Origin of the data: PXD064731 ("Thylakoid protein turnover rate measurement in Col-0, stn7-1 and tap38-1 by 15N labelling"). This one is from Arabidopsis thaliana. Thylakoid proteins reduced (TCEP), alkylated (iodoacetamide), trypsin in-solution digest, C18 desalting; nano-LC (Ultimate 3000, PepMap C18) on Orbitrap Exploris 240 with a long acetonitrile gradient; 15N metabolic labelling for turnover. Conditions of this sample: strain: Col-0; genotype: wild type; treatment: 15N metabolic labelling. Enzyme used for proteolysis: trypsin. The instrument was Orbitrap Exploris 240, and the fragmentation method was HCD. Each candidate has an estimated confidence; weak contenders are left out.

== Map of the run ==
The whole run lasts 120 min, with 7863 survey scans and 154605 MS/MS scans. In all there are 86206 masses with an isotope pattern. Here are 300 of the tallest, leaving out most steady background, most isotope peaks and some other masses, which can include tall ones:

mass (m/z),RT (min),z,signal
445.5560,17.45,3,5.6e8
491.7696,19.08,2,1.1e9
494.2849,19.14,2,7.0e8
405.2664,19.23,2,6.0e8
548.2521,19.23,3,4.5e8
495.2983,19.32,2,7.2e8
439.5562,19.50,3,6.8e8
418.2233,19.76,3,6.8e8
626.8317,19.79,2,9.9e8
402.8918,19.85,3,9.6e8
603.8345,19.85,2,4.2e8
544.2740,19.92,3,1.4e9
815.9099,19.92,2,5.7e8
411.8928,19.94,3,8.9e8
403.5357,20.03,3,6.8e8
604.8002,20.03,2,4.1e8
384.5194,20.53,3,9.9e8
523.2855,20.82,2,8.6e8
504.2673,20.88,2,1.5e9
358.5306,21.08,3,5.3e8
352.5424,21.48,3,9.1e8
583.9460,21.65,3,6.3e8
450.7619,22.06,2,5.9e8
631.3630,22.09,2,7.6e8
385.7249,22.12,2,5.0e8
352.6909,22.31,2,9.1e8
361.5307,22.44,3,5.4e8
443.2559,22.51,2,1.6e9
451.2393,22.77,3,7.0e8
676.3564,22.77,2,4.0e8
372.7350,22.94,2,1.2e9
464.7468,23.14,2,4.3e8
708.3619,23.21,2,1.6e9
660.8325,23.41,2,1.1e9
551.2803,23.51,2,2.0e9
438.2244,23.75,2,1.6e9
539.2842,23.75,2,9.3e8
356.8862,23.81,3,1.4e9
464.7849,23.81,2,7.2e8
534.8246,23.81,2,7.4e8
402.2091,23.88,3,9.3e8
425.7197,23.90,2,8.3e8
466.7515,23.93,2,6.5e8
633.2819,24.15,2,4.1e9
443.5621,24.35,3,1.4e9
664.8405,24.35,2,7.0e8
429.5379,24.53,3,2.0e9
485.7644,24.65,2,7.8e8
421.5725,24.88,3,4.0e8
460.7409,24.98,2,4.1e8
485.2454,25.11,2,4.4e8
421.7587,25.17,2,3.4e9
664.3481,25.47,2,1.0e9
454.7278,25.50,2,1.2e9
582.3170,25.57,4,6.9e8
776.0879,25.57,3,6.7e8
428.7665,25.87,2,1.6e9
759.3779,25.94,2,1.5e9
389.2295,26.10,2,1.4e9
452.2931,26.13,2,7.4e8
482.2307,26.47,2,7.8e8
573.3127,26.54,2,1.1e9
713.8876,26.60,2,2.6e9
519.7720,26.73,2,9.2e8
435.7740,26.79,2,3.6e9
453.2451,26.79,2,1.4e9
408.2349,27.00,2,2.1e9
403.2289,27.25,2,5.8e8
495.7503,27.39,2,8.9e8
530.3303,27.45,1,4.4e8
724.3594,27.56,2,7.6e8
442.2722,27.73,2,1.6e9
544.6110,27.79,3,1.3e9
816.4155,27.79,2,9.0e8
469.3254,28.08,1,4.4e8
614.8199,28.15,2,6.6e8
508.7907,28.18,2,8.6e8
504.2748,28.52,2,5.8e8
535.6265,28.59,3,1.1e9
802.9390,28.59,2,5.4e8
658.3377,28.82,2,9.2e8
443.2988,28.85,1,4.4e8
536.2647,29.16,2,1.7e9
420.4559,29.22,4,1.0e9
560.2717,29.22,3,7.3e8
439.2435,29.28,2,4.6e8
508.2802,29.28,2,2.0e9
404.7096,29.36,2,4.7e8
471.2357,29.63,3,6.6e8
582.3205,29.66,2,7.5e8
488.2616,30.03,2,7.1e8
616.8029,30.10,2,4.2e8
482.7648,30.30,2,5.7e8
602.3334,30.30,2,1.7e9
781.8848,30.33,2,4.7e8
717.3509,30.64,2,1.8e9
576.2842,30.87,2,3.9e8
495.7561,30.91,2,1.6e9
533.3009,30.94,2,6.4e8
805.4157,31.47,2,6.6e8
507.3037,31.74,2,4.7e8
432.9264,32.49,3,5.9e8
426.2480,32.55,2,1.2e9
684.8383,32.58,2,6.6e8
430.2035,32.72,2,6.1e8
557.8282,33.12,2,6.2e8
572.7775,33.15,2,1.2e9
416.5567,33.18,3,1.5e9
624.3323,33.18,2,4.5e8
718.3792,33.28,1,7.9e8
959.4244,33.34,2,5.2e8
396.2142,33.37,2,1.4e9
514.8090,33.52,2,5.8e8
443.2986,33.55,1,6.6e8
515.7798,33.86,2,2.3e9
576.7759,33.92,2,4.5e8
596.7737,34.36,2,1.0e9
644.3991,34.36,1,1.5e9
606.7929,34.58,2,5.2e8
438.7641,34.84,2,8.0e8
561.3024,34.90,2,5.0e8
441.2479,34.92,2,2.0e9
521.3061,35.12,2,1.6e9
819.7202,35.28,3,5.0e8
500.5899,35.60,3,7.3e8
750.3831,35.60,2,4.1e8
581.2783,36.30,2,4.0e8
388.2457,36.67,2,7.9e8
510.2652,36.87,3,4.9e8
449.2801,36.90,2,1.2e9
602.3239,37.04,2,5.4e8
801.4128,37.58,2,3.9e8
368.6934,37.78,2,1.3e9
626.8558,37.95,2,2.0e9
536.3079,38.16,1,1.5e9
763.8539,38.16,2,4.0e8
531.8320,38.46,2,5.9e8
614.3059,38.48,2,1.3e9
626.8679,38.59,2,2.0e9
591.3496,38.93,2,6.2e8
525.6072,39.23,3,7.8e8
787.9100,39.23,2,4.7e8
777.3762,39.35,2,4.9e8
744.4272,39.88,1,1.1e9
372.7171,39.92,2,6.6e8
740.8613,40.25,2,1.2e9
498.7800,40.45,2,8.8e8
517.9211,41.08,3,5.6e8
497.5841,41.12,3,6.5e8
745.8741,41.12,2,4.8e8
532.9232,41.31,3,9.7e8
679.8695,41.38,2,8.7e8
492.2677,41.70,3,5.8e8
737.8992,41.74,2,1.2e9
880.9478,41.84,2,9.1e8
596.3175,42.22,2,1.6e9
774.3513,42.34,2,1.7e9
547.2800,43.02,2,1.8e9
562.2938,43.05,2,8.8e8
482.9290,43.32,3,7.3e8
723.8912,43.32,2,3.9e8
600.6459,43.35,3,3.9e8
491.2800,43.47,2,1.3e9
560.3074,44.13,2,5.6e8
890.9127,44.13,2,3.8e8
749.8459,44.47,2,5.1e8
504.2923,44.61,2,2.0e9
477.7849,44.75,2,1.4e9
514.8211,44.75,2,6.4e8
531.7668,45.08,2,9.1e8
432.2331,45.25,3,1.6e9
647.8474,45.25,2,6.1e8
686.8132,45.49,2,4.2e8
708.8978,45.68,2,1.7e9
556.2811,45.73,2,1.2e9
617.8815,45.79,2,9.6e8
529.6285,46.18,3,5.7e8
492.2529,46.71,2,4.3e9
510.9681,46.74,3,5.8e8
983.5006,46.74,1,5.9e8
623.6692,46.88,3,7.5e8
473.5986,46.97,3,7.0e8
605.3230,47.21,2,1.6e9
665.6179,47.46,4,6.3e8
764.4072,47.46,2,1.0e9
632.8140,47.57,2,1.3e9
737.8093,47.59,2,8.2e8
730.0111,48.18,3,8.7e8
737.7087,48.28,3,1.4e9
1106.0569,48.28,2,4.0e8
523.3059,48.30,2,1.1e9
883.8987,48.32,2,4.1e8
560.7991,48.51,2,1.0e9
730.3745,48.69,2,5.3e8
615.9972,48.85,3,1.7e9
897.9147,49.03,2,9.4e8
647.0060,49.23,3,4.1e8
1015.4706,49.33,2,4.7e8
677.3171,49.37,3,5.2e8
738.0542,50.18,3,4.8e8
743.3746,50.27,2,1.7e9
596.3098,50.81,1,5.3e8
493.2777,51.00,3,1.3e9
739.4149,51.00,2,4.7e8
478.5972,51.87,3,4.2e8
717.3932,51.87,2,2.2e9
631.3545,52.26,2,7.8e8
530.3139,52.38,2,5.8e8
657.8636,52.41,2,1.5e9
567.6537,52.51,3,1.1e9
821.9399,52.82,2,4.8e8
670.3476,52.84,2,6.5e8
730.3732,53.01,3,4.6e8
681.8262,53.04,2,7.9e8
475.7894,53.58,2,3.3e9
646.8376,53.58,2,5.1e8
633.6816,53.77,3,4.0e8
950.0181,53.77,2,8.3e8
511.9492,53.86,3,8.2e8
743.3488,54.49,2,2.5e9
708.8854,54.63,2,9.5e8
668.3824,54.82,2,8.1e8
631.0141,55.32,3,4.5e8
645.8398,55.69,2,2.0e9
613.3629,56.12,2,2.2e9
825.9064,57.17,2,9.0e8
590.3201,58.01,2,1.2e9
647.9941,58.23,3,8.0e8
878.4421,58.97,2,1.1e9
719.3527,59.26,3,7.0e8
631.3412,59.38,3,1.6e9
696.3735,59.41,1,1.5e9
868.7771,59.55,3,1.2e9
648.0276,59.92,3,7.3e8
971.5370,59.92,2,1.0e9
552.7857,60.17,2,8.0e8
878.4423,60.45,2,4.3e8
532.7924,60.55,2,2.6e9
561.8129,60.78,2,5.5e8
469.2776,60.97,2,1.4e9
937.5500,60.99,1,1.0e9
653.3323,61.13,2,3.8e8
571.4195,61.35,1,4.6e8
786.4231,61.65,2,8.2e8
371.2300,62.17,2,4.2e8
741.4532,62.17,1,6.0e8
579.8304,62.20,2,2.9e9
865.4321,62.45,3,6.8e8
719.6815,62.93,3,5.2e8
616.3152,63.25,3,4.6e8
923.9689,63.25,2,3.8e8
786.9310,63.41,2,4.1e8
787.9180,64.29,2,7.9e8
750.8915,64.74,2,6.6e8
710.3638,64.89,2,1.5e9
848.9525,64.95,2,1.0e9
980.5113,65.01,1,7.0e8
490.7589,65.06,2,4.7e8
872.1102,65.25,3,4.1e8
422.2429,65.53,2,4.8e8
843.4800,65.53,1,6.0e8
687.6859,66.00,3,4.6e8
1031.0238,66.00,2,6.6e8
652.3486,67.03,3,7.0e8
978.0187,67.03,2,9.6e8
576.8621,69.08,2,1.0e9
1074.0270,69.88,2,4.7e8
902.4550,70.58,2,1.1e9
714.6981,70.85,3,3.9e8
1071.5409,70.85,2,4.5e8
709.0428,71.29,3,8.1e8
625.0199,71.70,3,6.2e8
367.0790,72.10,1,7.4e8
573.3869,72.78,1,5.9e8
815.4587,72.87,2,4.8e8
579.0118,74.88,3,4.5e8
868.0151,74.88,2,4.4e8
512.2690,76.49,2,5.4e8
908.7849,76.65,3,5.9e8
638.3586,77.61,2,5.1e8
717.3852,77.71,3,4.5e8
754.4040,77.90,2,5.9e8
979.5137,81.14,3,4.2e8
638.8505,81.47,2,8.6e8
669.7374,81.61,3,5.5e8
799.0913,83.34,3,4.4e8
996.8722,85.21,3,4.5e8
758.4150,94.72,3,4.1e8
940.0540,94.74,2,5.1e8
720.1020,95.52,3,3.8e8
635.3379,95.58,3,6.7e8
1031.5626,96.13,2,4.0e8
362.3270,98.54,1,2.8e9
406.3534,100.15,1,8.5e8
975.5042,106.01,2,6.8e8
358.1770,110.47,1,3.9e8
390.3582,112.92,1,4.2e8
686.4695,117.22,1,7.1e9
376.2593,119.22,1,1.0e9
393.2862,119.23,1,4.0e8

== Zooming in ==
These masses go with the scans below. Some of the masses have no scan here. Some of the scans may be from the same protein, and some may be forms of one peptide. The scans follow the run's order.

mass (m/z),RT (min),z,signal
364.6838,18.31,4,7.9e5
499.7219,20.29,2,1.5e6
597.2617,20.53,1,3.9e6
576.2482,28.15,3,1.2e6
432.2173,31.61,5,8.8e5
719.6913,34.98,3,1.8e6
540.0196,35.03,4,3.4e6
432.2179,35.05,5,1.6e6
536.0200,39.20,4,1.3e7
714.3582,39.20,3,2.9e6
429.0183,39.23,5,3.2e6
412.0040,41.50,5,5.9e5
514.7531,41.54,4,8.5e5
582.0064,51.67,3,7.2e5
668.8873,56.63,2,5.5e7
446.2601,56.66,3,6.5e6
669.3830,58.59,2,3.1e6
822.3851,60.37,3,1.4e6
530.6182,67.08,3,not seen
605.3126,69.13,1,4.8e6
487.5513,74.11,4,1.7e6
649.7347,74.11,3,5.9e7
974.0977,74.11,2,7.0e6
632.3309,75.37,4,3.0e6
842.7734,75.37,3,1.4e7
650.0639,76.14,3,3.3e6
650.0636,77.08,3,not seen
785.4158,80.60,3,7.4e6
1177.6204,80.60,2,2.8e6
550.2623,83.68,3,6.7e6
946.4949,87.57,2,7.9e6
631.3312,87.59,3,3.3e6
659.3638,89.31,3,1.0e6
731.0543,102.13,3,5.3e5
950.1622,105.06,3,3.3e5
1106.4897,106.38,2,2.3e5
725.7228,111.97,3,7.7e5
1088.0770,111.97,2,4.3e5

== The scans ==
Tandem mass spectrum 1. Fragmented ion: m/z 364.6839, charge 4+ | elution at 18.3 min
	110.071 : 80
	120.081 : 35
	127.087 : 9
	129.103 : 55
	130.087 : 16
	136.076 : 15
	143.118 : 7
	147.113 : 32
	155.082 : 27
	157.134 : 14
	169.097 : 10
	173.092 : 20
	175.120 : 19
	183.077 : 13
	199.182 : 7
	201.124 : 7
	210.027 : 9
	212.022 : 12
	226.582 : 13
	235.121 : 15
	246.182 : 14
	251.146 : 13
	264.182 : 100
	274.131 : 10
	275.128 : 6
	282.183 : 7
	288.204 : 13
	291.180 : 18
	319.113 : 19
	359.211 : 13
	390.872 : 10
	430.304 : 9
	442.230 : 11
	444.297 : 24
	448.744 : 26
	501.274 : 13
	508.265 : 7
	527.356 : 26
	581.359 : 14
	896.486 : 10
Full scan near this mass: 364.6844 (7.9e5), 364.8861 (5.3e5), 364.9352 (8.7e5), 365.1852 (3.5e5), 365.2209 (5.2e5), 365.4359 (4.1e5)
Match: MGPHHPSMHGVLR
Estimated confidence: 99%
From: NAD(P)H-quinone oxidoreductase subunit H, chloroplastic (ndhH, P56753)
Fragment assignments: 110.071 [Imm-H] | 175.120 [y1] | 288.204 [y2] | 291.180 [y5^2] | 390.872 [y10^3] | 442.230 [y12^3] | 444.297 [y4] | 448.744 [y8^2] | 508.265 [y9-H2O^2] | 581.359 [y5] | 896.486 [y8]

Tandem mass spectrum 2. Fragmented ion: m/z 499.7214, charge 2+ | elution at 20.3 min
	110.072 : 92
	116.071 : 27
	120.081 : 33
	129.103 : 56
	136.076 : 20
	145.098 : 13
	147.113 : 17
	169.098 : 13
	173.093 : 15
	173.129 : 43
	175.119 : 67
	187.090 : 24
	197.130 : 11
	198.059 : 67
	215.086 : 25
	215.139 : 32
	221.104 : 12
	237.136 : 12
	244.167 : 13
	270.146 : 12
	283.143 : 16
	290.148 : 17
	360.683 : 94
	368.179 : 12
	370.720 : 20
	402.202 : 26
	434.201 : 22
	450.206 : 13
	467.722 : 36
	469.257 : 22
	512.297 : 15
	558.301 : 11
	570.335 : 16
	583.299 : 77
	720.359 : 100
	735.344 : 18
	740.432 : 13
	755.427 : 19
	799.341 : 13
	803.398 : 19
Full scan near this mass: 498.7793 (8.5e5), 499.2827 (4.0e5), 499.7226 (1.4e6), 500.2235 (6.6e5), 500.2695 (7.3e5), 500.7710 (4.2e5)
Match: MM(ox)HNFFR
Estimated confidence: 85%
Other possibilities: M(ox)MHNFFR (10%)
Too few site-determining ions to place the modification firmly.
From: NAD(P)H-quinone oxidoreductase subunit H, chloroplastic (ndhH, P56753)
Fragment assignments (first sequence): 110.072 [Imm-H] | 120.081 [Imm-F] | 175.119 [y1] | 215.086 [b2-CH4SO] | 360.683 [y5^2] | 402.202 [y6-CH4SO^2] | 434.201 [y6^2] | 467.722 [prec-CH4SO^2] | 469.257 [y3] | 583.299 [y4] | 720.359 [y5] | 803.398 [y6-CH4SO]

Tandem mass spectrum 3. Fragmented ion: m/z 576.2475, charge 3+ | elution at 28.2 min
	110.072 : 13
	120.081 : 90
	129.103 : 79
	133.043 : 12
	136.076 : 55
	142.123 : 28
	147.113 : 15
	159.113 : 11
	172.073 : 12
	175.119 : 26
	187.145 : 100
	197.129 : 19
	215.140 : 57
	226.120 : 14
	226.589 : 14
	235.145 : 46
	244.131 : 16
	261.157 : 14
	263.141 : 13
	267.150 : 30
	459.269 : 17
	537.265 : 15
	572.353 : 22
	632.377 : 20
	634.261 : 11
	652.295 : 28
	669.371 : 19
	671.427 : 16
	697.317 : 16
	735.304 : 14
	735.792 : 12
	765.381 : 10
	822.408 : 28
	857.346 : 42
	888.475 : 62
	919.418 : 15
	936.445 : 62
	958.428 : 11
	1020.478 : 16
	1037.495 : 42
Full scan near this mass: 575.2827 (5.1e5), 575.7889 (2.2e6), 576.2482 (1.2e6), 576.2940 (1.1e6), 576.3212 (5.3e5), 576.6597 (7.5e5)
Match: ASVSDN(deam)GHGSEFSFER
Estimated confidence: 55%
From: Vesicle-associated protein 1-1 (PVA11, Q8VZ95), if the peptide is right
Fragment assignments: 110.072 [Imm-H] | 120.081 [Imm-F] | 175.119 [y1] | 226.120 [y3^2] | 735.304 [y13^2] | 958.428 [y8]

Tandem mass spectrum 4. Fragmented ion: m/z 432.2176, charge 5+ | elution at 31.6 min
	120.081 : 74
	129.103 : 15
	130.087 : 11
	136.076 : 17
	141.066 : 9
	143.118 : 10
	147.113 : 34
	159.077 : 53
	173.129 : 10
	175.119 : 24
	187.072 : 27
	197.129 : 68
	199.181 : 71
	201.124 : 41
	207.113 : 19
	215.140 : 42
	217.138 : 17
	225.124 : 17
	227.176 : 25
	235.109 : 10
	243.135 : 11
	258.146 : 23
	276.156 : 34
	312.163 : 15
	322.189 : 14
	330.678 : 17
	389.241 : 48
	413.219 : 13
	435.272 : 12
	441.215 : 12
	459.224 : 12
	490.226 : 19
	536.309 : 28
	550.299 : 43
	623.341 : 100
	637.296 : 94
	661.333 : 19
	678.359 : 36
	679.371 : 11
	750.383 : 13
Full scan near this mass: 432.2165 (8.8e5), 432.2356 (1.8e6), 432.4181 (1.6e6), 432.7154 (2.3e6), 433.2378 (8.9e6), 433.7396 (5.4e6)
Match: DLMIVNMGPHHPSM(ox)HGVLR
Estimated confidence: 30%
Other possibilities: DPIFGLTM(ox)GASSQASKDLFR (15%); DLMIVNM(ox)GPHHPSMHGVLR (10%); DLM(ox)IVNMGPHHPSMHGVLR (5%)
From: NAD(P)H-quinone oxidoreductase subunit H, chloroplastic (ndhH, P56753), if the peptide is right
Fragment assignments (first sequence): 175.119 [y1] | 201.124 [a2]

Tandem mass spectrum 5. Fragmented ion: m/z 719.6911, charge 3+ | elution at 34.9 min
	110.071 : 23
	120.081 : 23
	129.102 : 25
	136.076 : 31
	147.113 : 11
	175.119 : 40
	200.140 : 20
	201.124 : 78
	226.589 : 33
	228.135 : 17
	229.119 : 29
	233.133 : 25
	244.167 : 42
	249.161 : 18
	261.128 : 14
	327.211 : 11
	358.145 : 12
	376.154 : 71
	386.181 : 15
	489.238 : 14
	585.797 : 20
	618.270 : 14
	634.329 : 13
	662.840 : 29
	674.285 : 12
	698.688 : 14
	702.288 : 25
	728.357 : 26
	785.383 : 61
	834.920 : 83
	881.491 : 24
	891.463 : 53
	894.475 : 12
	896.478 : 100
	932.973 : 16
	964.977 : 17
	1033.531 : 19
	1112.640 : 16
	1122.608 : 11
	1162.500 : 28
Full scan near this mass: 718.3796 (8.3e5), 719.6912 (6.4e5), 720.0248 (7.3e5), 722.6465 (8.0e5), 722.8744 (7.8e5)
Match: DLM(ox)IVNMGPHHPSMHGVLR
Estimated confidence: 99%
From: NAD(P)H-quinone oxidoreductase subunit H, chloroplastic (ndhH, P56753)
Fragment assignments: 110.071 [Imm-H] | 175.119 [y1] | 201.124 [a2] | 229.119 [b2] | 233.133 [internal LM(ox)-CO] | 261.128 [internal LM(ox)] | 358.145 [b3-H2O] | 376.154 [b3] | 489.238 [b4] | 585.797 [y10^2] | 634.329 [y11^2] | 662.840 [y12^2] | 728.357 [y13^2] | 785.383 [y14^2] | 834.920 [y15^2] | 891.463 [y16^2] | 896.478 [y8] | 932.973 [y17-CH4SO^2] | 964.977 [y17^2] | 1033.531 [y9]

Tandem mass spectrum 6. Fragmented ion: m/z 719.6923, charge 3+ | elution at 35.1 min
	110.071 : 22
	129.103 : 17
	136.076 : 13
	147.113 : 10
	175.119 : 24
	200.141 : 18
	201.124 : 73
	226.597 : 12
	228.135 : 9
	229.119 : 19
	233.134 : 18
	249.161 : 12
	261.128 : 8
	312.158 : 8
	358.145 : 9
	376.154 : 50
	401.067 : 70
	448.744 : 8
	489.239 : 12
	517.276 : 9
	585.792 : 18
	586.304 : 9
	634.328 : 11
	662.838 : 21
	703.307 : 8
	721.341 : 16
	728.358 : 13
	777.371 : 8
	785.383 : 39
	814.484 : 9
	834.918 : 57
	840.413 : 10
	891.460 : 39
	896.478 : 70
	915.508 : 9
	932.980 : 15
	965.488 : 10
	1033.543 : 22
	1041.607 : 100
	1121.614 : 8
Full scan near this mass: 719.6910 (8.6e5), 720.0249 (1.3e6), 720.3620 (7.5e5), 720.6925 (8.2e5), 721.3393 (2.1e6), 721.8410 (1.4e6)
Same precursor as scan 5 and at about the same time. Recurring here: scan 5's y8, y9, y11^2, y12^2, y13^2, y14^2, y15^2 and y16^2.
Match: DLM(ox)IVNMGPHHPSMHGVLR
Estimated confidence: 99%
From: NAD(P)H-quinone oxidoreductase subunit H, chloroplastic (ndhH, P56753)
Fragment assignments: 110.071 [Imm-H] | 175.119 [y1] | 201.124 [a2] | 229.119 [b2] | 233.134 [internal LM(ox)-CO] | 261.128 [internal LM(ox)] | 312.158 [b3-CH4SO] | 358.145 [b3-H2O] | 376.154 [b3] | 448.744 [y8^2] | 489.239 [b4] | 517.276 [y9^2] | 634.328 [y11^2] | 662.838 [y12^2] | 728.358 [y13^2] | 785.383 [y14^2] | 834.918 [y15^2] | 891.460 [y16^2] | 896.478 [y8] | 1033.543 [y9]

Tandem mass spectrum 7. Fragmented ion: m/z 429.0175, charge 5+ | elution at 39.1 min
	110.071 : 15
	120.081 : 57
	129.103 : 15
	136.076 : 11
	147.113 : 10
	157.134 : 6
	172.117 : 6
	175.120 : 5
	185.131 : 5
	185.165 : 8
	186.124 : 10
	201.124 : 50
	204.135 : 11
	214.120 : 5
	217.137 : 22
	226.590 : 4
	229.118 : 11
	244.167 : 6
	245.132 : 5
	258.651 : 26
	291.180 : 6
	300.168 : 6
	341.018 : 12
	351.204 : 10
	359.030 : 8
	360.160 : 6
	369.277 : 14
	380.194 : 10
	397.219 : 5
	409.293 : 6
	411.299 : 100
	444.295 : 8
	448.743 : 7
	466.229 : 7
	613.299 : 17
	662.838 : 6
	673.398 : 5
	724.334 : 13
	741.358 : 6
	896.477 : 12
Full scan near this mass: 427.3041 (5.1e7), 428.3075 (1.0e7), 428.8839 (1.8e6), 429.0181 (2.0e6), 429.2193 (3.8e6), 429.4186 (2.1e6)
Against scan 5, this peptide measures about 16.00 Da lighter. Shared peaks include that scan's b2, y1, y8 and y12^2. Shifted by that mass: that scan's b3 to 360.160.
Match: DLMIVNMGPHHPSMHGVLR
Estimated confidence: 90%
From: NAD(P)H-quinone oxidoreductase subunit H, chloroplastic (ndhH, P56753)
Fragment assignments: 110.071 [Imm-H] | 175.120 [y1] | 201.124 [a2] | 229.118 [b2] | 291.180 [y5^2] | 360.160 [b3] | 444.295 [y4] | 448.743 [y8^2] | 662.838 [y12^2] | 896.477 [y8]
Looks chimeric with: GKNPFQFDFGK, 3+, precursor 428.88. Ions: 147.113 [y1] | 186.124 [b2] | 204.135 [y2] | 300.168 [b3] | 351.204 [y3] | 397.219 [b4] | 466.229 [y4] | 613.299 [y5] | 741.358 [y6]

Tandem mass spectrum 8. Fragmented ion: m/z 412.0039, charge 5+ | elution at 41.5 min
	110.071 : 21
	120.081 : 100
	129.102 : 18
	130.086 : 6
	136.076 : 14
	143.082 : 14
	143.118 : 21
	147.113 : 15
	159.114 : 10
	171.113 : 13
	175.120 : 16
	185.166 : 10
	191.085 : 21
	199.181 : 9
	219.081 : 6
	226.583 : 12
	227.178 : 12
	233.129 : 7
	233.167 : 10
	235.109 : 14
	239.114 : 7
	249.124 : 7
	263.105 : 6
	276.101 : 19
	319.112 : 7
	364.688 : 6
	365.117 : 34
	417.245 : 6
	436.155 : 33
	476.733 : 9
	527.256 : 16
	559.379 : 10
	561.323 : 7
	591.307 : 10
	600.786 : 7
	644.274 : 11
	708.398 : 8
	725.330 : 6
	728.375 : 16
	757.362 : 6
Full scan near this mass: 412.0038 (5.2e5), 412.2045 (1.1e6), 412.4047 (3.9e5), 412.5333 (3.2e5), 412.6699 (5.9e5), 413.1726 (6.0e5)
Match: LTHFEEVFTSHHWMVR
Estimated confidence: 90%
From: Dolichyl-diphosphooligosaccharide--protein glycosyltransferase subunit STT3A (STT3A, Q93ZY3)
Fragment assignments: 110.071 [Imm-H] | 120.081 [Imm-F] | 175.120 [y1] | 364.688 [y5^2] | 476.733 [y7^2] | 527.256 [y8^2] | 591.307 [y4] | 600.786 [y9^2] | 728.375 [y5] | 757.362 [b6]

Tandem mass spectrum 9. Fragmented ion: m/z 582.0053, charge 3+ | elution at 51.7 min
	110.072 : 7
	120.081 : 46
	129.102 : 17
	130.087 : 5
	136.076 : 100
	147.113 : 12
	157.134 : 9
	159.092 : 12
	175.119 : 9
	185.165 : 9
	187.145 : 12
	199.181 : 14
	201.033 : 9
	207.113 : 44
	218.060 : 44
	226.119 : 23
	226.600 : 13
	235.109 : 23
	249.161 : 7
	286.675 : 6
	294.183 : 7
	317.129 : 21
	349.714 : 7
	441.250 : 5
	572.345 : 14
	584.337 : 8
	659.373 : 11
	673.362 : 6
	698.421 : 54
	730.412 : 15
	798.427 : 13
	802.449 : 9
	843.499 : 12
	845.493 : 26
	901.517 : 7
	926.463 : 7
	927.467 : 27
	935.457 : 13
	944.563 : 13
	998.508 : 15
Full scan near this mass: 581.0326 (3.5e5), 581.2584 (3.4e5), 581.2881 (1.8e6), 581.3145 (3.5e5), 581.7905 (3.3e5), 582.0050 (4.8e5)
Match: DKFLLQGVIASPGVTAK
Estimated confidence: 90%
From: Vesicle-associated protein 1-1 (PVA11, Q8VZ95)
Fragment assignments: 120.081 [Imm-F] | 129.102 [y1-H2O] | 130.087 [y1-NH3] | 147.113 [y1] | 226.119 [b2-H2O] | 286.675 [y6^2] | 572.345 [y6] | 659.373 [y7] | 730.412 [y8] | 802.449 [b7] | 843.499 [y9] | 901.517 [b8]

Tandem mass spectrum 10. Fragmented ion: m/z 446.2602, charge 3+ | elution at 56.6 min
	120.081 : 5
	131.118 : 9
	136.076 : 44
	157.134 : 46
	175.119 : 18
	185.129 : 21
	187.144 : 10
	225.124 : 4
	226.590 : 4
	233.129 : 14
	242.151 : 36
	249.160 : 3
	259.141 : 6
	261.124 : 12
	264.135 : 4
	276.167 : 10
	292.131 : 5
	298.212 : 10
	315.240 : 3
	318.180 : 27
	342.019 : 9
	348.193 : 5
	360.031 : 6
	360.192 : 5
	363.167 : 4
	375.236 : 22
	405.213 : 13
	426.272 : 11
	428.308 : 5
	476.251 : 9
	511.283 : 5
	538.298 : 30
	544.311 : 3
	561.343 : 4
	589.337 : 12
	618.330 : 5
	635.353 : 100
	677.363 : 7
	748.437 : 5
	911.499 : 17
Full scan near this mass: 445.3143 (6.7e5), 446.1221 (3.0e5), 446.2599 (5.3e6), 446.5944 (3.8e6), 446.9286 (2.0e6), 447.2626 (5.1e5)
Match: AIIQYLPYVTR
Estimated confidence: 99%
From: NAD(P)H-quinone oxidoreductase subunit H, chloroplastic (ndhH, P56753)
Fragment assignments: 136.076 [Imm-Y] | 157.134 [a2] | 175.119 [y1] | 185.129 [b2] | 233.129 [internal PY-CO] | 242.151 [internal IQ] | 259.141 [y2-NH3] | 261.124 [internal PY] | 264.135 [internal QY-CO] | 276.167 [y2] | 292.131 [internal QY] | 298.212 [b3] | 318.180 [y5^2] | 360.192 [internal PYV] | 375.236 [y3] | 405.213 [internal IQY] | 426.272 [b4] | 511.283 [y8-H2O^2] | 538.298 [y4] | 561.343 [a5] | 589.337 [b5] | 618.330 [y5-NH3] | 635.353 [y5] | 748.437 [y6] | 911.499 [y7]

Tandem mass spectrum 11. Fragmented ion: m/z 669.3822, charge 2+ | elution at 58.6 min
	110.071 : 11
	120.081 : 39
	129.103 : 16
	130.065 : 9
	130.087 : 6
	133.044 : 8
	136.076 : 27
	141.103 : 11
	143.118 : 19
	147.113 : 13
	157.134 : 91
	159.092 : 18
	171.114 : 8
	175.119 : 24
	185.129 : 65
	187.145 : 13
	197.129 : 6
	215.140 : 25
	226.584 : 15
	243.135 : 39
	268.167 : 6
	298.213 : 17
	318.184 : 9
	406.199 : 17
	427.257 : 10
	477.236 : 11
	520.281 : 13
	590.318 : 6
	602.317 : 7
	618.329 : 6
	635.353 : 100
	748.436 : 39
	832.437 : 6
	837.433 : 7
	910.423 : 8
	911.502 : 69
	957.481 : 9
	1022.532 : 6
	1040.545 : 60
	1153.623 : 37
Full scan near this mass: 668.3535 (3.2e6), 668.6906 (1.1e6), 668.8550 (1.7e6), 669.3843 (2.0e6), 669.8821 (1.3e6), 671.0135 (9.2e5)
Against scan 10, this peptide measures about 0.99 Da heavier. Recurring here: that scan's b2, b3, y1, y5, y5^2, y6 and y7. Moved by the same mass: that scan's b4 to 427.257, b5 to 590.318.
Match: AIIQ(deam)YLPYVTR
Estimated confidence: 99%
From: NAD(P)H-quinone oxidoreductase subunit H, chloroplastic (ndhH, P56753)
Fragment assignments: 136.076 [Imm-Y] | 157.134 [a2] | 175.119 [y1] | 185.129 [b2] | 215.140 [internal IQ(deam)-CO] | 243.135 [internal IQ(deam)] | 298.213 [b3] | 318.184 [y5^2] | 406.199 [internal IQ(deam)Y] | 427.257 [b4] | 590.318 [b5] | 618.329 [y5-NH3] | 635.353 [y5] | 748.436 [y6] | 911.502 [y7] | 1022.532 [y8-H2O] | 1040.545 [y8] | 1153.623 [y9]

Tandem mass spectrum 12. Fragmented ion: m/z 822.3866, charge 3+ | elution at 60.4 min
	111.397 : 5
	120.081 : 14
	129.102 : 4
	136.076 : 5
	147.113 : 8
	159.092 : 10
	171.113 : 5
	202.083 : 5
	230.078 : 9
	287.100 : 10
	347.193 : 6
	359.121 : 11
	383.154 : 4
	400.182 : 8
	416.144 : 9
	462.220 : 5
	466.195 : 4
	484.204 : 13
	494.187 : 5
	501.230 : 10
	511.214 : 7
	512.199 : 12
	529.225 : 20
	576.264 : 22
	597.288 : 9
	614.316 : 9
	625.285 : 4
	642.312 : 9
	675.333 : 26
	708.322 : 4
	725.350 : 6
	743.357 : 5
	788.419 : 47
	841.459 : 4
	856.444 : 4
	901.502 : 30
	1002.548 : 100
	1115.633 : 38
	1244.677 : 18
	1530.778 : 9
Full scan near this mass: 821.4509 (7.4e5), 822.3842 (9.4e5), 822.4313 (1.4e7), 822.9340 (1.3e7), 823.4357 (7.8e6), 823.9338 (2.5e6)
Match: IDRYESYDEFEWEIQWQK isolated at M+1
Estimated confidence: 45%
From: NAD(P)H-quinone oxidoreductase subunit H, chloroplastic (ndhH, P56753), if the peptide is right
Fragment assignments: 120.081 [Imm-F] | 129.102 [y1-H2O] | 136.076 [Imm-Y] | 147.113 [y1] | 159.092 [Imm-W]

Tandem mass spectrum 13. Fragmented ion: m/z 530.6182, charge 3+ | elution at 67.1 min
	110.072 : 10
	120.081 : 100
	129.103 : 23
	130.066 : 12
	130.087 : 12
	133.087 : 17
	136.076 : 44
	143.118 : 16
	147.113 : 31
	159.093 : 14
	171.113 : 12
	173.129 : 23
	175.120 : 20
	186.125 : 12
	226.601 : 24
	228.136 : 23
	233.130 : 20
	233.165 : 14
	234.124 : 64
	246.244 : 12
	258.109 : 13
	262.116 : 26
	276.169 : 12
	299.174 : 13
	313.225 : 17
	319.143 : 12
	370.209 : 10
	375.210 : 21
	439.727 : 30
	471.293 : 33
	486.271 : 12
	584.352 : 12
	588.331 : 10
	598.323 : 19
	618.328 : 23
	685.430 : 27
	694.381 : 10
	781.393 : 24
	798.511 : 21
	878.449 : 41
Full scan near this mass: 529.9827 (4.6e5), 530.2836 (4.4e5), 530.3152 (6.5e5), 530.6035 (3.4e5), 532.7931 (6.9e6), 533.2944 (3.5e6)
Match: IGGIAADLPYGWIDK isolated at M+1
Estimated confidence: 99%
From: NAD(P)H-quinone oxidoreductase subunit H, chloroplastic (ndhH, P56753)
Fragment assignments: 129.103 [y1-H2O] | 130.087 [y1-NH3] | 136.076 [Imm-Y] | 143.118 [a2] | 147.113 [y1] | 159.093 [Imm-W] | 171.113 [b2] | 228.136 [b3] | 258.109 [internal AAD] | 299.174 [internal GGIA] | 439.727 [y7^2] | 598.323 [b7] | 618.328 [y5] | 781.393 [y6] | 878.449 [y7]

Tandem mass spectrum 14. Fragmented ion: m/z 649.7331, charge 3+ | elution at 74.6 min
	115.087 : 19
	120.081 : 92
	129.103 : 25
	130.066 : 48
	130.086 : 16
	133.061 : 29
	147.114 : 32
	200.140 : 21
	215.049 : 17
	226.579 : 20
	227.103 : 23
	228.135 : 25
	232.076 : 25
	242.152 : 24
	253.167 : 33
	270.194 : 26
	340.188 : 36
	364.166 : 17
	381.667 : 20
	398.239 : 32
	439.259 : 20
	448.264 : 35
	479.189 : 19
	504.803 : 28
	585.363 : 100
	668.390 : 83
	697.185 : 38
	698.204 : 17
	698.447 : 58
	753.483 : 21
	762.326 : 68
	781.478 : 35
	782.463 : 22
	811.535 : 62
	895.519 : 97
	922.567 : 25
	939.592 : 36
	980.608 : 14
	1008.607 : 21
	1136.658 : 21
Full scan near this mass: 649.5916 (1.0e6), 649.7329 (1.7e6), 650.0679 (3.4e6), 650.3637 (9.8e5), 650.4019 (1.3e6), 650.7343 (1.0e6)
Match: IRPPGFINLQILPELVK
Estimated confidence: 99%
From: NAD(P)H-quinone oxidoreductase subunit H, chloroplastic (ndhH, P56753)
Fragment assignments: 120.081 [Imm-F] | 129.103 [y1-H2O] | 130.086 [y1-NH3] | 147.114 [y1] | 200.140 [internal IN-CO] | 227.103 [internal PE] | 228.135 [internal IN] | 242.152 [internal LQ] | 253.167 [b2-NH3] | 270.194 [b2] | 340.188 [internal LPE] | 439.259 [b8-H2O^2] | 448.264 [b8^2] | 504.803 [b9^2] | 585.363 [y5] | 668.390 [b6] | 698.447 [y6] | 753.483 [a7] | 781.478 [b7] | 782.463 [y14-NH3^2] | 811.535 [y7] | 895.519 [b8] | 922.567 [y8-NH3] | 939.592 [y8] | 980.608 [a9] | 1008.607 [b9] | 1136.658 [b10]

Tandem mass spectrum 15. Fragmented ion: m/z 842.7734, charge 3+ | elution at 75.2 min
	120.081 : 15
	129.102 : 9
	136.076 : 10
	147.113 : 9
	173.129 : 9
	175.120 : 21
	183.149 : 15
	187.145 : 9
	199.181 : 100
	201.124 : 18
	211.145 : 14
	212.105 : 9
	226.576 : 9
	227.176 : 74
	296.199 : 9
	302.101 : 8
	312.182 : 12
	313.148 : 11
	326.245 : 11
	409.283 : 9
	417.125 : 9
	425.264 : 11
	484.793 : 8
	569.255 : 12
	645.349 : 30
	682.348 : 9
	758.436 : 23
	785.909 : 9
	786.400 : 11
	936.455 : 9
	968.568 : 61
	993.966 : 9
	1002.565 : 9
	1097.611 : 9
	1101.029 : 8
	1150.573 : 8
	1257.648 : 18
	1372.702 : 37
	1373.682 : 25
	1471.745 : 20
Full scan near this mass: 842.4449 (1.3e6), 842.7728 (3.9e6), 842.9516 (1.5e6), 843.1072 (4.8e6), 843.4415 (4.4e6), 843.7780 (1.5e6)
Match: LIVTLDGEDVVDC(cam)EPILGYLHR
Estimated confidence: 99%
From: NAD(P)H-quinone oxidoreductase subunit H, chloroplastic (ndhH, P56753)
Fragment assignments: 136.076 [Imm-Y] | 173.129 [internal VT-CO] | 175.120 [y1] | 183.149 [internal PI-CO] | 199.181 [a2] | 201.124 [internal VT] | 211.145 [internal PI] | 227.176 [b2] | 302.101 [internal DGE] | 312.182 [y2] | 326.245 [b3] | 409.283 [b4-H2O] | 417.125 [internal DGED] | 425.264 [y3] | 484.793 [y8^2] | 645.349 [y5] | 758.436 [y6] | 785.909 [y13^2] | 936.455 [y16^2] | 968.568 [y8] | 993.966 [y17^2] | 1097.611 [y9] | 1101.029 [y19^2] | 1150.573 [y20^2] | 1257.648 [y10] | 1471.745 [y12]

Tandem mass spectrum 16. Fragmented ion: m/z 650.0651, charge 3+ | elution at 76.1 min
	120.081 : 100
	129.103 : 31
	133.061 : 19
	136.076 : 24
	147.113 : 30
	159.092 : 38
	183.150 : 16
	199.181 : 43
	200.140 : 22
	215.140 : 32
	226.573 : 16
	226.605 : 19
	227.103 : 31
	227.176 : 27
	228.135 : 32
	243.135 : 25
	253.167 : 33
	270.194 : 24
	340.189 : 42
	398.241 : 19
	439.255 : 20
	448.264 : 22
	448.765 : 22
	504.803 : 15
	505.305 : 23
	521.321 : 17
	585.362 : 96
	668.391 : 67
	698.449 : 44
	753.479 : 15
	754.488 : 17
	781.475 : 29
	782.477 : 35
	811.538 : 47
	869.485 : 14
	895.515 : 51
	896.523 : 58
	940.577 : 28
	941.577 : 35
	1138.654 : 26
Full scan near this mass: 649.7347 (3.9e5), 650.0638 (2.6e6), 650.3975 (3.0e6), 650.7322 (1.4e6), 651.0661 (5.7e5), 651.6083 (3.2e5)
Relative to scan 14, this peptide measures about 1.00 Da heavier. Shared peaks include scan 14's b7, b8, b8^2, b9^2, y1, y5, y6 and y7. Shifted by that mass: scan 14's y8 to 940.577.
Match: IRPPGFINLQ(deam)ILPELVK
Estimated confidence: 55%
Other possibilities: IRPPGFINLQILPELVK isolated at M+1 (40%)
Either deamidation, or the instrument picked a heavier isotope.
From: NAD(P)H-quinone oxidoreductase subunit H, chloroplastic (ndhH, P56753)
Fragment assignments (first sequence): 120.081 [Imm-F] | 129.103 [y1-H2O] | 147.113 [y1] | 199.181 [internal IL-CO] | 200.140 [internal IN-CO] | 215.140 [internal LQ(deam)-CO] | 227.103 [internal PE] | 227.176 [internal IL] | 228.135 [internal IN] | 243.135 [internal LQ(deam)] | 253.167 [b2-NH3] | 270.194 [b2] | 340.189 [internal LPE] | 439.255 [b8-H2O^2] | 448.264 [b8^2] | 448.765 [b8^2 iso1] | 504.803 [b9^2] | 521.321 [b5] | 585.362 [y5] | 668.391 [b6] | 698.449 [y6] | 753.479 [a7] | 781.475 [b7] | 811.538 [y7] | 895.515 [b8] | 940.577 [y8]

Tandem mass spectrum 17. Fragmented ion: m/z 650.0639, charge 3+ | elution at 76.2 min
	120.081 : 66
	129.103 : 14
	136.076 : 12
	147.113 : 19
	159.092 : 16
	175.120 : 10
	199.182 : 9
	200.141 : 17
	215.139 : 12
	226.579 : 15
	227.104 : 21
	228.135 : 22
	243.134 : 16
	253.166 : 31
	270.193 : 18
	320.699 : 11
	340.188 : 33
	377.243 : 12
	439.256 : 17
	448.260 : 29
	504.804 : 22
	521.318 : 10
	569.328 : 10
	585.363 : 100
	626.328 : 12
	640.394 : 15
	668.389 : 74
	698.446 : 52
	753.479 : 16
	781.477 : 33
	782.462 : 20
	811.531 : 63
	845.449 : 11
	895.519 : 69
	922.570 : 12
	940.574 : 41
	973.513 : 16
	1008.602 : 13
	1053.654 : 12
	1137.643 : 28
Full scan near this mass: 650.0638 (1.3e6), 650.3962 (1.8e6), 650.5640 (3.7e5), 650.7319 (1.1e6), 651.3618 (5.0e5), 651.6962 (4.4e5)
Against scan 14, the neutral mass is about 0.99 Da heavier. Recurring here: that scan's b8, b8^2, b9, b9^2, y1, y5, y6 and y7. Shifted by that mass: scan 14's b10 to 1137.643, y8 to 940.574.
Match: IRPPGFINLQ(deam)ILPELVK
Estimated confidence: 99%
From: NAD(P)H-quinone oxidoreductase subunit H, chloroplastic (ndhH, P56753)
Fragment assignments: 120.081 [Imm-F] | 129.103 [y1-H2O] | 147.113 [y1] | 175.120 [b3-H2O^2] | 200.141 [internal IN-CO] | 215.139 [internal LQ(deam)-CO] | 227.104 [internal PE] | 228.135 [internal IN] | 243.134 [internal LQ(deam)] | 253.166 [b2-NH3] | 270.193 [b2] | 340.188 [internal LPE] | 439.256 [b8-H2O^2] | 448.260 [b8^2] | 504.804 [b9^2] | 521.318 [b5] | 569.328 [b10^2] | 585.363 [y5] | 626.328 [internal PPGFIN] | 640.394 [a6] | 668.389 [b6] | 698.446 [y6] | 753.479 [a7] | 781.477 [b7] | 782.462 [y14-H2O^2] | 811.531 [y7] | 895.519 [b8] | 922.570 [y8-H2O] | 940.574 [y8] | 1008.602 [b9] | 1053.654 [y9] | 1137.643 [b10]

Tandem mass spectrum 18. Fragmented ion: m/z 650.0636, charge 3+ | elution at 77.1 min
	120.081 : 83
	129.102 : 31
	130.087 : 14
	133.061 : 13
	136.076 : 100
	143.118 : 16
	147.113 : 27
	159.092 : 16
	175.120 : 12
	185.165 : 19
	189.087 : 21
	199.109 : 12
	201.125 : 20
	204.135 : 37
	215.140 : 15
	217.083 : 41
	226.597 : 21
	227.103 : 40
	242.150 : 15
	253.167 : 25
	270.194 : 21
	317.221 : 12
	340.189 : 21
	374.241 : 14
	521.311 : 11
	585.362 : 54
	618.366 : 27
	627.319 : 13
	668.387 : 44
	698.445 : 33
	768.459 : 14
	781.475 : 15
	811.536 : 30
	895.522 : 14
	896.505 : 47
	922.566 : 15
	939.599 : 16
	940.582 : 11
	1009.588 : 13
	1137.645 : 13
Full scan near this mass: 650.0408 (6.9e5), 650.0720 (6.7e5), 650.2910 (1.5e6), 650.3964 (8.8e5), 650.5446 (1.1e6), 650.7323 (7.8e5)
Same precursor as scan 17. A modification may sit on another residue here, which would move the fragments between the two sites. The peaks in common include that scan's b2, b6, b7, b10, y1, y5, y6 and y7.
Match: IRPPGFIN(deam)LQILPELVK
Estimated confidence: 98%
From: NAD(P)H-quinone oxidoreductase subunit H, chloroplastic (ndhH, P56753)
Fragment assignments: 120.081 [Imm-F] | 129.102 [y1-H2O] | 130.087 [y1-NH3] | 147.113 [y1] | 175.120 [b3-H2O^2] | 199.109 [internal PE-CO] | 227.103 [internal PE] | 242.150 [internal LQ] | 253.167 [b2-NH3] | 270.194 [b2] | 340.189 [internal LPE] | 585.362 [y5] | 627.319 [internal PPGFIN(deam)] | 668.387 [b6] | 698.445 [y6] | 781.475 [b7] | 811.536 [y7] | 896.505 [b8] | 922.566 [y8-NH3] | 939.599 [y8] | 1009.588 [b9] | 1137.645 [b10]

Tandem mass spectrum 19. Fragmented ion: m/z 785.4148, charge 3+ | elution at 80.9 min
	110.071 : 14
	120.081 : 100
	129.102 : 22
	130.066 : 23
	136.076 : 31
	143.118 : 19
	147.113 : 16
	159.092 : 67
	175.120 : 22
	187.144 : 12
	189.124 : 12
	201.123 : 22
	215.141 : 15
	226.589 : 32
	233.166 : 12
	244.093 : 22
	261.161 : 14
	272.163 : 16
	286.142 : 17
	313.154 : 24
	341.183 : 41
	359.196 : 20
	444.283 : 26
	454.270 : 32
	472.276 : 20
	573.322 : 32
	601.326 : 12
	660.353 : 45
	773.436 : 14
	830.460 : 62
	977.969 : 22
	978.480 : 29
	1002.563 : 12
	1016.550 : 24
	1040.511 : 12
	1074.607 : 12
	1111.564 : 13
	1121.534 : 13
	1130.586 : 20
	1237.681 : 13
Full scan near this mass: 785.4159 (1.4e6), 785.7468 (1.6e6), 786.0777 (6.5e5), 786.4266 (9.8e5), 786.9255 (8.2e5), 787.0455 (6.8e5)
Match: VEGVGIIGGEEAINWGLSGPMLR
Estimated confidence: 90%
From: NAD(P)H-quinone oxidoreductase subunit H, chloroplastic (ndhH, P56753)
Fragment assignments: 159.092 [Imm-W] | 175.120 [y1] | 201.123 [a2] | 244.093 [internal GGE] | 286.142 [b3] | 573.322 [y5] | 660.353 [y6] | 773.436 [y7] | 830.460 [y8] | 1016.550 [y9] | 1111.564 [b12] | 1130.586 [y10]

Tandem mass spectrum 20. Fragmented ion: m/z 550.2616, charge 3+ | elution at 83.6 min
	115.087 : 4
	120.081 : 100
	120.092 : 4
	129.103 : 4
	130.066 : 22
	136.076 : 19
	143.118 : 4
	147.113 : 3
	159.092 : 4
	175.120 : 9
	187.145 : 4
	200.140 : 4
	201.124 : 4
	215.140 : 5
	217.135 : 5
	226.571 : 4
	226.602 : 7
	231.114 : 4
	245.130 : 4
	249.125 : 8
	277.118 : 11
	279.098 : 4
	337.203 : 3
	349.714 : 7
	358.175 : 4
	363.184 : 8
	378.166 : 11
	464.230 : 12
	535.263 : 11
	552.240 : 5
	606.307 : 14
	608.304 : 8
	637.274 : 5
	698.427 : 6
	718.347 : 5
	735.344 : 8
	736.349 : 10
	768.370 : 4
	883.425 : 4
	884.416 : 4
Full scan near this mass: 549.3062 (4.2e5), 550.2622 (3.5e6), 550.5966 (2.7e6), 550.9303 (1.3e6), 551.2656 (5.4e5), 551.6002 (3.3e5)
Match: EFVYDLFEAATGMR
Estimated confidence: 99%
From: NAD(P)H-quinone oxidoreductase subunit H, chloroplastic (ndhH, P56753)
Fragment assignments: 120.081 [Imm-F] | 136.076 [Imm-Y] | 175.120 [y1] | 249.125 [a2] | 277.118 [b2] | 279.098 [internal YD] | 358.175 [b3-H2O] | 363.184 [y3] | 378.166 [internal VYD] | 464.230 [y4] | 535.263 [y5] | 606.307 [y6] | 735.344 [y7]

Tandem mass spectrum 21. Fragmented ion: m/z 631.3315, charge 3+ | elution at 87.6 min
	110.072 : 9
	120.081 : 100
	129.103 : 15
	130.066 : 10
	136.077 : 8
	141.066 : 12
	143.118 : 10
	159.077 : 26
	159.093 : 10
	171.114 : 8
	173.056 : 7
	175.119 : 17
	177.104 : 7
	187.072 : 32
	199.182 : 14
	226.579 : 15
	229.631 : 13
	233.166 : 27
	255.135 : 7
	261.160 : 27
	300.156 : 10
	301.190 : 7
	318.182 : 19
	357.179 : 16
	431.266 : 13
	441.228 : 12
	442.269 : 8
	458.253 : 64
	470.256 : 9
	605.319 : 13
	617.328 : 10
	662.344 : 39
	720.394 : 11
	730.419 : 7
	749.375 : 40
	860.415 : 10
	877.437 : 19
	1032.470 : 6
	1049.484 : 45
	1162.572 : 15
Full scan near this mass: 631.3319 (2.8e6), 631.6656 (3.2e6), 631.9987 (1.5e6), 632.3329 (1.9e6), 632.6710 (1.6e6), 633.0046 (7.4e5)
Match: GELGIFLIGDQSGFPWR
Estimated confidence: 99%
From: NAD(P)H-quinone oxidoreductase subunit H, chloroplastic (ndhH, P56753)
Fragment assignments: 120.081 [Imm-F] | 143.118 [internal LG-CO] | 159.077 [a2] | 159.093 [Imm-W] | 171.114 [internal LG] | 173.056 [internal GD] | 175.119 [y1] | 187.072 [b2] | 229.631 [y3^2] | 233.166 [internal IF-CO] | 261.160 [internal IF] | 300.156 [b3] | 318.182 [internal GIF] | 357.179 [b4] | 431.266 [internal LGIF] | 441.228 [y3-NH3] | 442.269 [a5] | 458.253 [y3] | 470.256 [b5] | 605.319 [y4] | 617.328 [b6] | 662.344 [y5] | 730.419 [b7] | 749.375 [y6] | 860.415 [y7-NH3] | 877.437 [y7] | 1032.470 [y9-NH3] | 1049.484 [y9] | 1162.572 [y10]

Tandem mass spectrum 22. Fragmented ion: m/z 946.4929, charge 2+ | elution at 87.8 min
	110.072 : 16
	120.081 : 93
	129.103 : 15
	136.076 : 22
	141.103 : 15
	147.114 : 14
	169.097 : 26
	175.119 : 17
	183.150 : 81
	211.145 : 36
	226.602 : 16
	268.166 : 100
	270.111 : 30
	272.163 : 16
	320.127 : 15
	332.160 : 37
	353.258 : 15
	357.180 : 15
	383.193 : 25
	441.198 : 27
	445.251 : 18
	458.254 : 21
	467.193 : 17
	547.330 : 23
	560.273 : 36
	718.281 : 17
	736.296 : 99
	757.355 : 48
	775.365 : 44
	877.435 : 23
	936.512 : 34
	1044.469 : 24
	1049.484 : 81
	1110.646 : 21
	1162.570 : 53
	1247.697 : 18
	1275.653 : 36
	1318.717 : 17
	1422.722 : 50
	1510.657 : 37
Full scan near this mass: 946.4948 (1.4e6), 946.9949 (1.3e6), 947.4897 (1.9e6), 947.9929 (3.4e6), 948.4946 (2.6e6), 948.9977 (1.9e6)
The same neutral mass as scan 21, in a different charge state and at about the same time. The peaks in common include that scan's b4, y1, y3, y7, y9 and y10.
Match: GELGIFLIGDQSGFPWR
Estimated confidence: 99%
From: NAD(P)H-quinone oxidoreductase subunit H, chloroplastic (ndhH, P56753)
Fragment assignments: 120.081 [Imm-F] | 175.119 [y1] | 272.163 [a3] | 357.180 [b4] | 458.254 [y3] | 877.435 [y7] | 1049.484 [y9] | 1162.570 [y10] | 1275.653 [y11] | 1422.722 [y12]

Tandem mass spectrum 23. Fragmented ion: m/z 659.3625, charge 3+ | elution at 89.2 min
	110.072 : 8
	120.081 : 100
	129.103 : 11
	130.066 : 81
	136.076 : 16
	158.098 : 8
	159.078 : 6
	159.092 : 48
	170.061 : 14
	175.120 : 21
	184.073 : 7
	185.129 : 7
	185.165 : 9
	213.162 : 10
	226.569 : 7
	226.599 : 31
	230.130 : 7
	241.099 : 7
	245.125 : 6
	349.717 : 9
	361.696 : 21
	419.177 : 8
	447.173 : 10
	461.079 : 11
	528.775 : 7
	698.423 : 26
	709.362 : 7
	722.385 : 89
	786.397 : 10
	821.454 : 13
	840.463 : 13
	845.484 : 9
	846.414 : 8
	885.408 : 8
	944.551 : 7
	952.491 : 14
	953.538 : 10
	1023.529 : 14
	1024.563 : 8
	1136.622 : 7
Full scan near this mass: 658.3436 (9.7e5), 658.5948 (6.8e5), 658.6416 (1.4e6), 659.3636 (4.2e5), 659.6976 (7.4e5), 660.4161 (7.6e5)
Match: GSGAGLAAAALLAMVPSYISR
Estimated confidence: 90%
From: Dolichyl-diphosphooligosaccharide--protein glycosyltransferase subunit STT3A (STT3A, Q93ZY3)
Fragment assignments: 136.076 [Imm-Y] | 175.120 [y1] | 184.073 [b3-H2O] | 245.125 [y2-NH3] | 361.696 [y6^2] | 709.362 [b10-H2O] | 722.385 [y6] | 821.454 [y7] | 840.463 [b11] | 952.491 [y8] | 953.538 [b12] | 1023.529 [y9] | 1024.563 [b13] | 1136.622 [y10]

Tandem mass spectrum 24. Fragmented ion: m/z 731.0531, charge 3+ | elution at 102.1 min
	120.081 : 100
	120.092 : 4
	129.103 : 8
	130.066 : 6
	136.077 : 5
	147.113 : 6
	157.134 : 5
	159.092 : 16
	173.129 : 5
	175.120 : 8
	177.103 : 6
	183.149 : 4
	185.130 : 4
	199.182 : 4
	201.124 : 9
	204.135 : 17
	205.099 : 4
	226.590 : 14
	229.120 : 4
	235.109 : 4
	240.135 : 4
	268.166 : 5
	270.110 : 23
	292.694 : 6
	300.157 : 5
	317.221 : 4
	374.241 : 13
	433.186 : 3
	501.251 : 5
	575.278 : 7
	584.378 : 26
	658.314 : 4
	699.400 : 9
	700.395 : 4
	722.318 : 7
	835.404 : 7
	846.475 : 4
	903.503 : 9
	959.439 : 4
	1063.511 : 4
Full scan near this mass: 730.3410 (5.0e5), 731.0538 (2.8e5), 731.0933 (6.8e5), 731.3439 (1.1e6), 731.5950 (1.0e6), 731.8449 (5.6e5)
Match: LADIMTILGSIDIIM(ox)GEVDR
Estimated confidence: 90%
From: NAD(P)H-quinone oxidoreductase subunit H, chloroplastic (ndhH, P56753)
Fragment assignments: 157.134 [a2] | 175.120 [y1] | 185.130 [b2] | 300.157 [b3] | 575.278 [y5] | 658.314 [y6-CH4SO] | 722.318 [y6] | 835.404 [y7] | 1063.511 [y9]

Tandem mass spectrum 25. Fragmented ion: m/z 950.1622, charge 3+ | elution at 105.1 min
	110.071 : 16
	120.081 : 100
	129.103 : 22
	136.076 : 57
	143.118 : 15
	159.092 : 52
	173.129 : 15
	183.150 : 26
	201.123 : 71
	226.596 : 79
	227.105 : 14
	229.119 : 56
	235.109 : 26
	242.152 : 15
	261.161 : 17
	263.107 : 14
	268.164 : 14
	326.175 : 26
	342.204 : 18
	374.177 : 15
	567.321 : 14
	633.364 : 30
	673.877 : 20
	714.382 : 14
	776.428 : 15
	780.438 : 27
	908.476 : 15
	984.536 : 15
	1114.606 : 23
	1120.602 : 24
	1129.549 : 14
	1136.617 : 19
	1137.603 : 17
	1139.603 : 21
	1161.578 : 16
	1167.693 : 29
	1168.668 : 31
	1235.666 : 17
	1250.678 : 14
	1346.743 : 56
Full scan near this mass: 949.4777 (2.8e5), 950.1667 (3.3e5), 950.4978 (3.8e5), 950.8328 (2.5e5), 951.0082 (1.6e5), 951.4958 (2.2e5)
Match: DLIGMSNSELLTVEPLDLQFPFELK
Estimated confidence: 45%
Other possibilities: DLIGMSNSELITVEPLDLQFPFELK (45%)
These differ only by I and L, which have the same mass.
From: Vesicle-associated protein 1-1 (PVA11, Q8VZ95)
Fragment assignments (first sequence): 120.081 [Imm-F] | 129.103 [y1-H2O] | 201.123 [a2] | 229.119 [b2] | 326.175 [internal VEP] | 342.204 [b3] | 567.321 [internal PLDLQ] | 633.364 [y5] | 673.877 [y11^2] | 714.382 [internal PLDLQF] | 780.438 [y6] | 1136.617 [y9] | 1346.743 [y11]

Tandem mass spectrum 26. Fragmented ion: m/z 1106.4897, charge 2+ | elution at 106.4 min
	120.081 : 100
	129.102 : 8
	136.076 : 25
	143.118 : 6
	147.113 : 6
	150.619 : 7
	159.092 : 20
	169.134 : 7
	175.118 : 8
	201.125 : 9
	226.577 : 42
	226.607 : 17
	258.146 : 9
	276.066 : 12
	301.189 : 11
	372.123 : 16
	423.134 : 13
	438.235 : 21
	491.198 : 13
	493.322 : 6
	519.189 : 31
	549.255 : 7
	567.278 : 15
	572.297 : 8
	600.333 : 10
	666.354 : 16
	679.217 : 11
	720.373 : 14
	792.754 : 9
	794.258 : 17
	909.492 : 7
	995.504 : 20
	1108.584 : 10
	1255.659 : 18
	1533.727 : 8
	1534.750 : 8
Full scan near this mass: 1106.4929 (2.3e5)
Match: C(pyrocam)LDFC(cam)DYFLTEVVEYQK
Estimated confidence: 70%
From: NAD(P)H-quinone oxidoreductase subunit H, chloroplastic (ndhH, P56753), if the peptide is right
Fragment assignments: 120.081 [Imm-F] | 129.102 [y1-H2O] | 136.076 [Imm-Y] | 147.113 [y1] | 258.146 [y2-NH3] | 276.066 [internal C(cam)D] | 372.123 [b3] | 423.134 [internal DFC(cam)] | 438.235 [y3] | 491.198 [a4] | 519.189 [b4] | 567.278 [y4] | 666.354 [y5] | 679.217 [b5] | 794.258 [b6] | 995.504 [y8] | 1108.584 [y9] | 1255.659 [y10] | 1533.727 [y12]

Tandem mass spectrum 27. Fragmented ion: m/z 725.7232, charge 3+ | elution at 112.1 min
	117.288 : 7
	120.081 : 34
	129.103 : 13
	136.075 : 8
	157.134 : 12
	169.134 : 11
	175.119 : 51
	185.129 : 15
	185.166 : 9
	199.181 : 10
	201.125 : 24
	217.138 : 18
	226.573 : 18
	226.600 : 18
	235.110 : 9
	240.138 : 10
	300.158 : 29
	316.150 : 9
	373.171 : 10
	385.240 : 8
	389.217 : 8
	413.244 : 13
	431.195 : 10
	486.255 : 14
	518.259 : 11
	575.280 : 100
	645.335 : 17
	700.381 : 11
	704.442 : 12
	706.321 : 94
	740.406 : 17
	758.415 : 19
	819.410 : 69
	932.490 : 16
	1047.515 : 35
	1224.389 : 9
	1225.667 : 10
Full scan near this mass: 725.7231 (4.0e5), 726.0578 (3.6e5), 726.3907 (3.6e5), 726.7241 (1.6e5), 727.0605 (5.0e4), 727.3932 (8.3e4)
Relative to scan 24, this peptide measures about 15.99 Da lighter. Shared peaks include scan 24's b2, b3, y1 and y5. Shifted by that mass: that scan's y6 to 706.321, y7 to 819.410, y9 to 1047.515.
Match: LADIMTILGSIDIIMGEVDR
Estimated confidence: 99%
From: NAD(P)H-quinone oxidoreductase subunit H, chloroplastic (ndhH, P56753)
Fragment assignments: 157.134 [a2] | 175.119 [y1] | 185.129 [b2] | 201.125 [internal SI] | 300.158 [b3] | 316.150 [internal SID] | 373.171 [internal GSID] | 389.217 [y3] | 413.244 [b4] | 431.195 [internal ADIM] | 518.259 [y4] | 575.280 [y5] | 645.335 [b6] | 706.321 [y6] | 740.406 [b7-H2O] | 758.415 [b7] | 819.410 [y7] | 932.490 [y8] | 1047.515 [y9] | 1225.667 [b12-H2O]

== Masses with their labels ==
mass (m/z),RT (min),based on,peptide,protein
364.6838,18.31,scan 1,MGPHHPSMHGVLR,ndhH
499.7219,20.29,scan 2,MM(ox)HNFFR (site uncertain),ndhH
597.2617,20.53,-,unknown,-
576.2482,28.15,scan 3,ASVSDN(deam)GHGSEFSFER (uncertain),"PVA11, if the peptide is right"
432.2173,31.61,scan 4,DLMIVNMGPHHPSM(ox)HGVLR (only a guess),"ndhH, if the peptide is right"
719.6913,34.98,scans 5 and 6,DLM(ox)IVNMGPHHPSMHGVLR,ndhH
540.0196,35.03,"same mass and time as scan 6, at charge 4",DLM(ox)IVNMGPHHPSMHGVLR,ndhH
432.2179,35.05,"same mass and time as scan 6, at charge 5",DLM(ox)IVNMGPHHPSMHGVLR,ndhH
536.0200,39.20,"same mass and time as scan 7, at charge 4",DLMIVNMGPHHPSMHGVLR,ndhH
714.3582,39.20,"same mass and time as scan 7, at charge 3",DLMIVNMGPHHPSMHGVLR,ndhH
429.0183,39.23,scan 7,DLMIVNMGPHHPSMHGVLR,ndhH
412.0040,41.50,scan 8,LTHFEEVFTSHHWMVR,STT3A
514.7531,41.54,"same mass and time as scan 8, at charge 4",LTHFEEVFTSHHWMVR,STT3A
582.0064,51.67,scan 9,DKFLLQGVIASPGVTAK,PVA11
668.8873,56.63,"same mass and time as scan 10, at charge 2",AIIQYLPYVTR,ndhH
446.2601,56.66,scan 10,AIIQYLPYVTR,ndhH
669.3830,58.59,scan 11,AIIQ(deam)YLPYVTR,ndhH
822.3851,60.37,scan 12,IDRYESYDEFEWEIQWQK isolated at M+1 (only a guess),"ndhH, if the peptide is right"
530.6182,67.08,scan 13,IGGIAADLPYGWIDK isolated at M+1,ndhH
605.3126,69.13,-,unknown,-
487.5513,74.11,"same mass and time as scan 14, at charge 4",IRPPGFINLQILPELVK,ndhH
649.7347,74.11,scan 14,IRPPGFINLQILPELVK,ndhH
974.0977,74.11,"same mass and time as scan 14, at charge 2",IRPPGFINLQILPELVK,ndhH
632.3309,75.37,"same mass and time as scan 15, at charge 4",LIVTLDGEDVVDC(cam)EPILGYLHR,ndhH
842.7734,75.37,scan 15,LIVTLDGEDVVDC(cam)EPILGYLHR,ndhH
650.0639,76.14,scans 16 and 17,IRPPGFINLQ(deam)ILPELVK,ndhH
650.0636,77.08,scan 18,IRPPGFIN(deam)LQILPELVK,ndhH
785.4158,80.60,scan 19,VEGVGIIGGEEAINWGLSGPMLR,ndhH
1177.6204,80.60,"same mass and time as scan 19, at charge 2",VEGVGIIGGEEAINWGLSGPMLR,ndhH
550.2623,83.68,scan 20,EFVYDLFEAATGMR,ndhH
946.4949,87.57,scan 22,GELGIFLIGDQSGFPWR,ndhH
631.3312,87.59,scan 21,GELGIFLIGDQSGFPWR,ndhH
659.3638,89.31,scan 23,GSGAGLAAAALLAMVPSYISR,STT3A
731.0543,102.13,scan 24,LADIMTILGSIDIIM(ox)GEVDR,ndhH
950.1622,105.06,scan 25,DLIGMSNSELLTVEPLDLQFPFELK (I or L uncertain),PVA11
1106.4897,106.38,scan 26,C(pyrocam)LDFC(cam)DYFLTEVVEYQK (uncertain),"ndhH, if the peptide is right"
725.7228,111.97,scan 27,LADIMTILGSIDIIMGEVDR,ndhH
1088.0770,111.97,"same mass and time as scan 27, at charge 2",LADIMTILGSIDIIMGEVDR,ndhH

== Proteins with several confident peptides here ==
- Scans 1, 2, 5, 6, 7, 10, 11, 13, 14, 15, 16, 17, 18, 19, 20, 21, 22, 24 and 27: 11 peptides of NAD(P)H-quinone oxidoreductase subunit H, chloroplastic (ndhH, P56753). These scans cover residues 9-49, 59-69, 139-174, 203-225, 335-351, 354-370 and 374-393 of its 393 residues. Scans 4, 12 and 26 may belong here too.
- Scans 8 and 23: 2 peptides of Dolichyl-diphosphooligosaccharide--protein glycosyltransferase subunit STT3A (STT3A, Q93ZY3). These scans cover residues 145-165 and 727-742 of its 779 residues.
- Scans 9 and 25: 2 peptides of Vesicle-associated protein 1-1 (PVA11, Q8VZ95). These scans cover residues 13-37 and 101-117 of its 256 residues. Scan 3 may belong here too.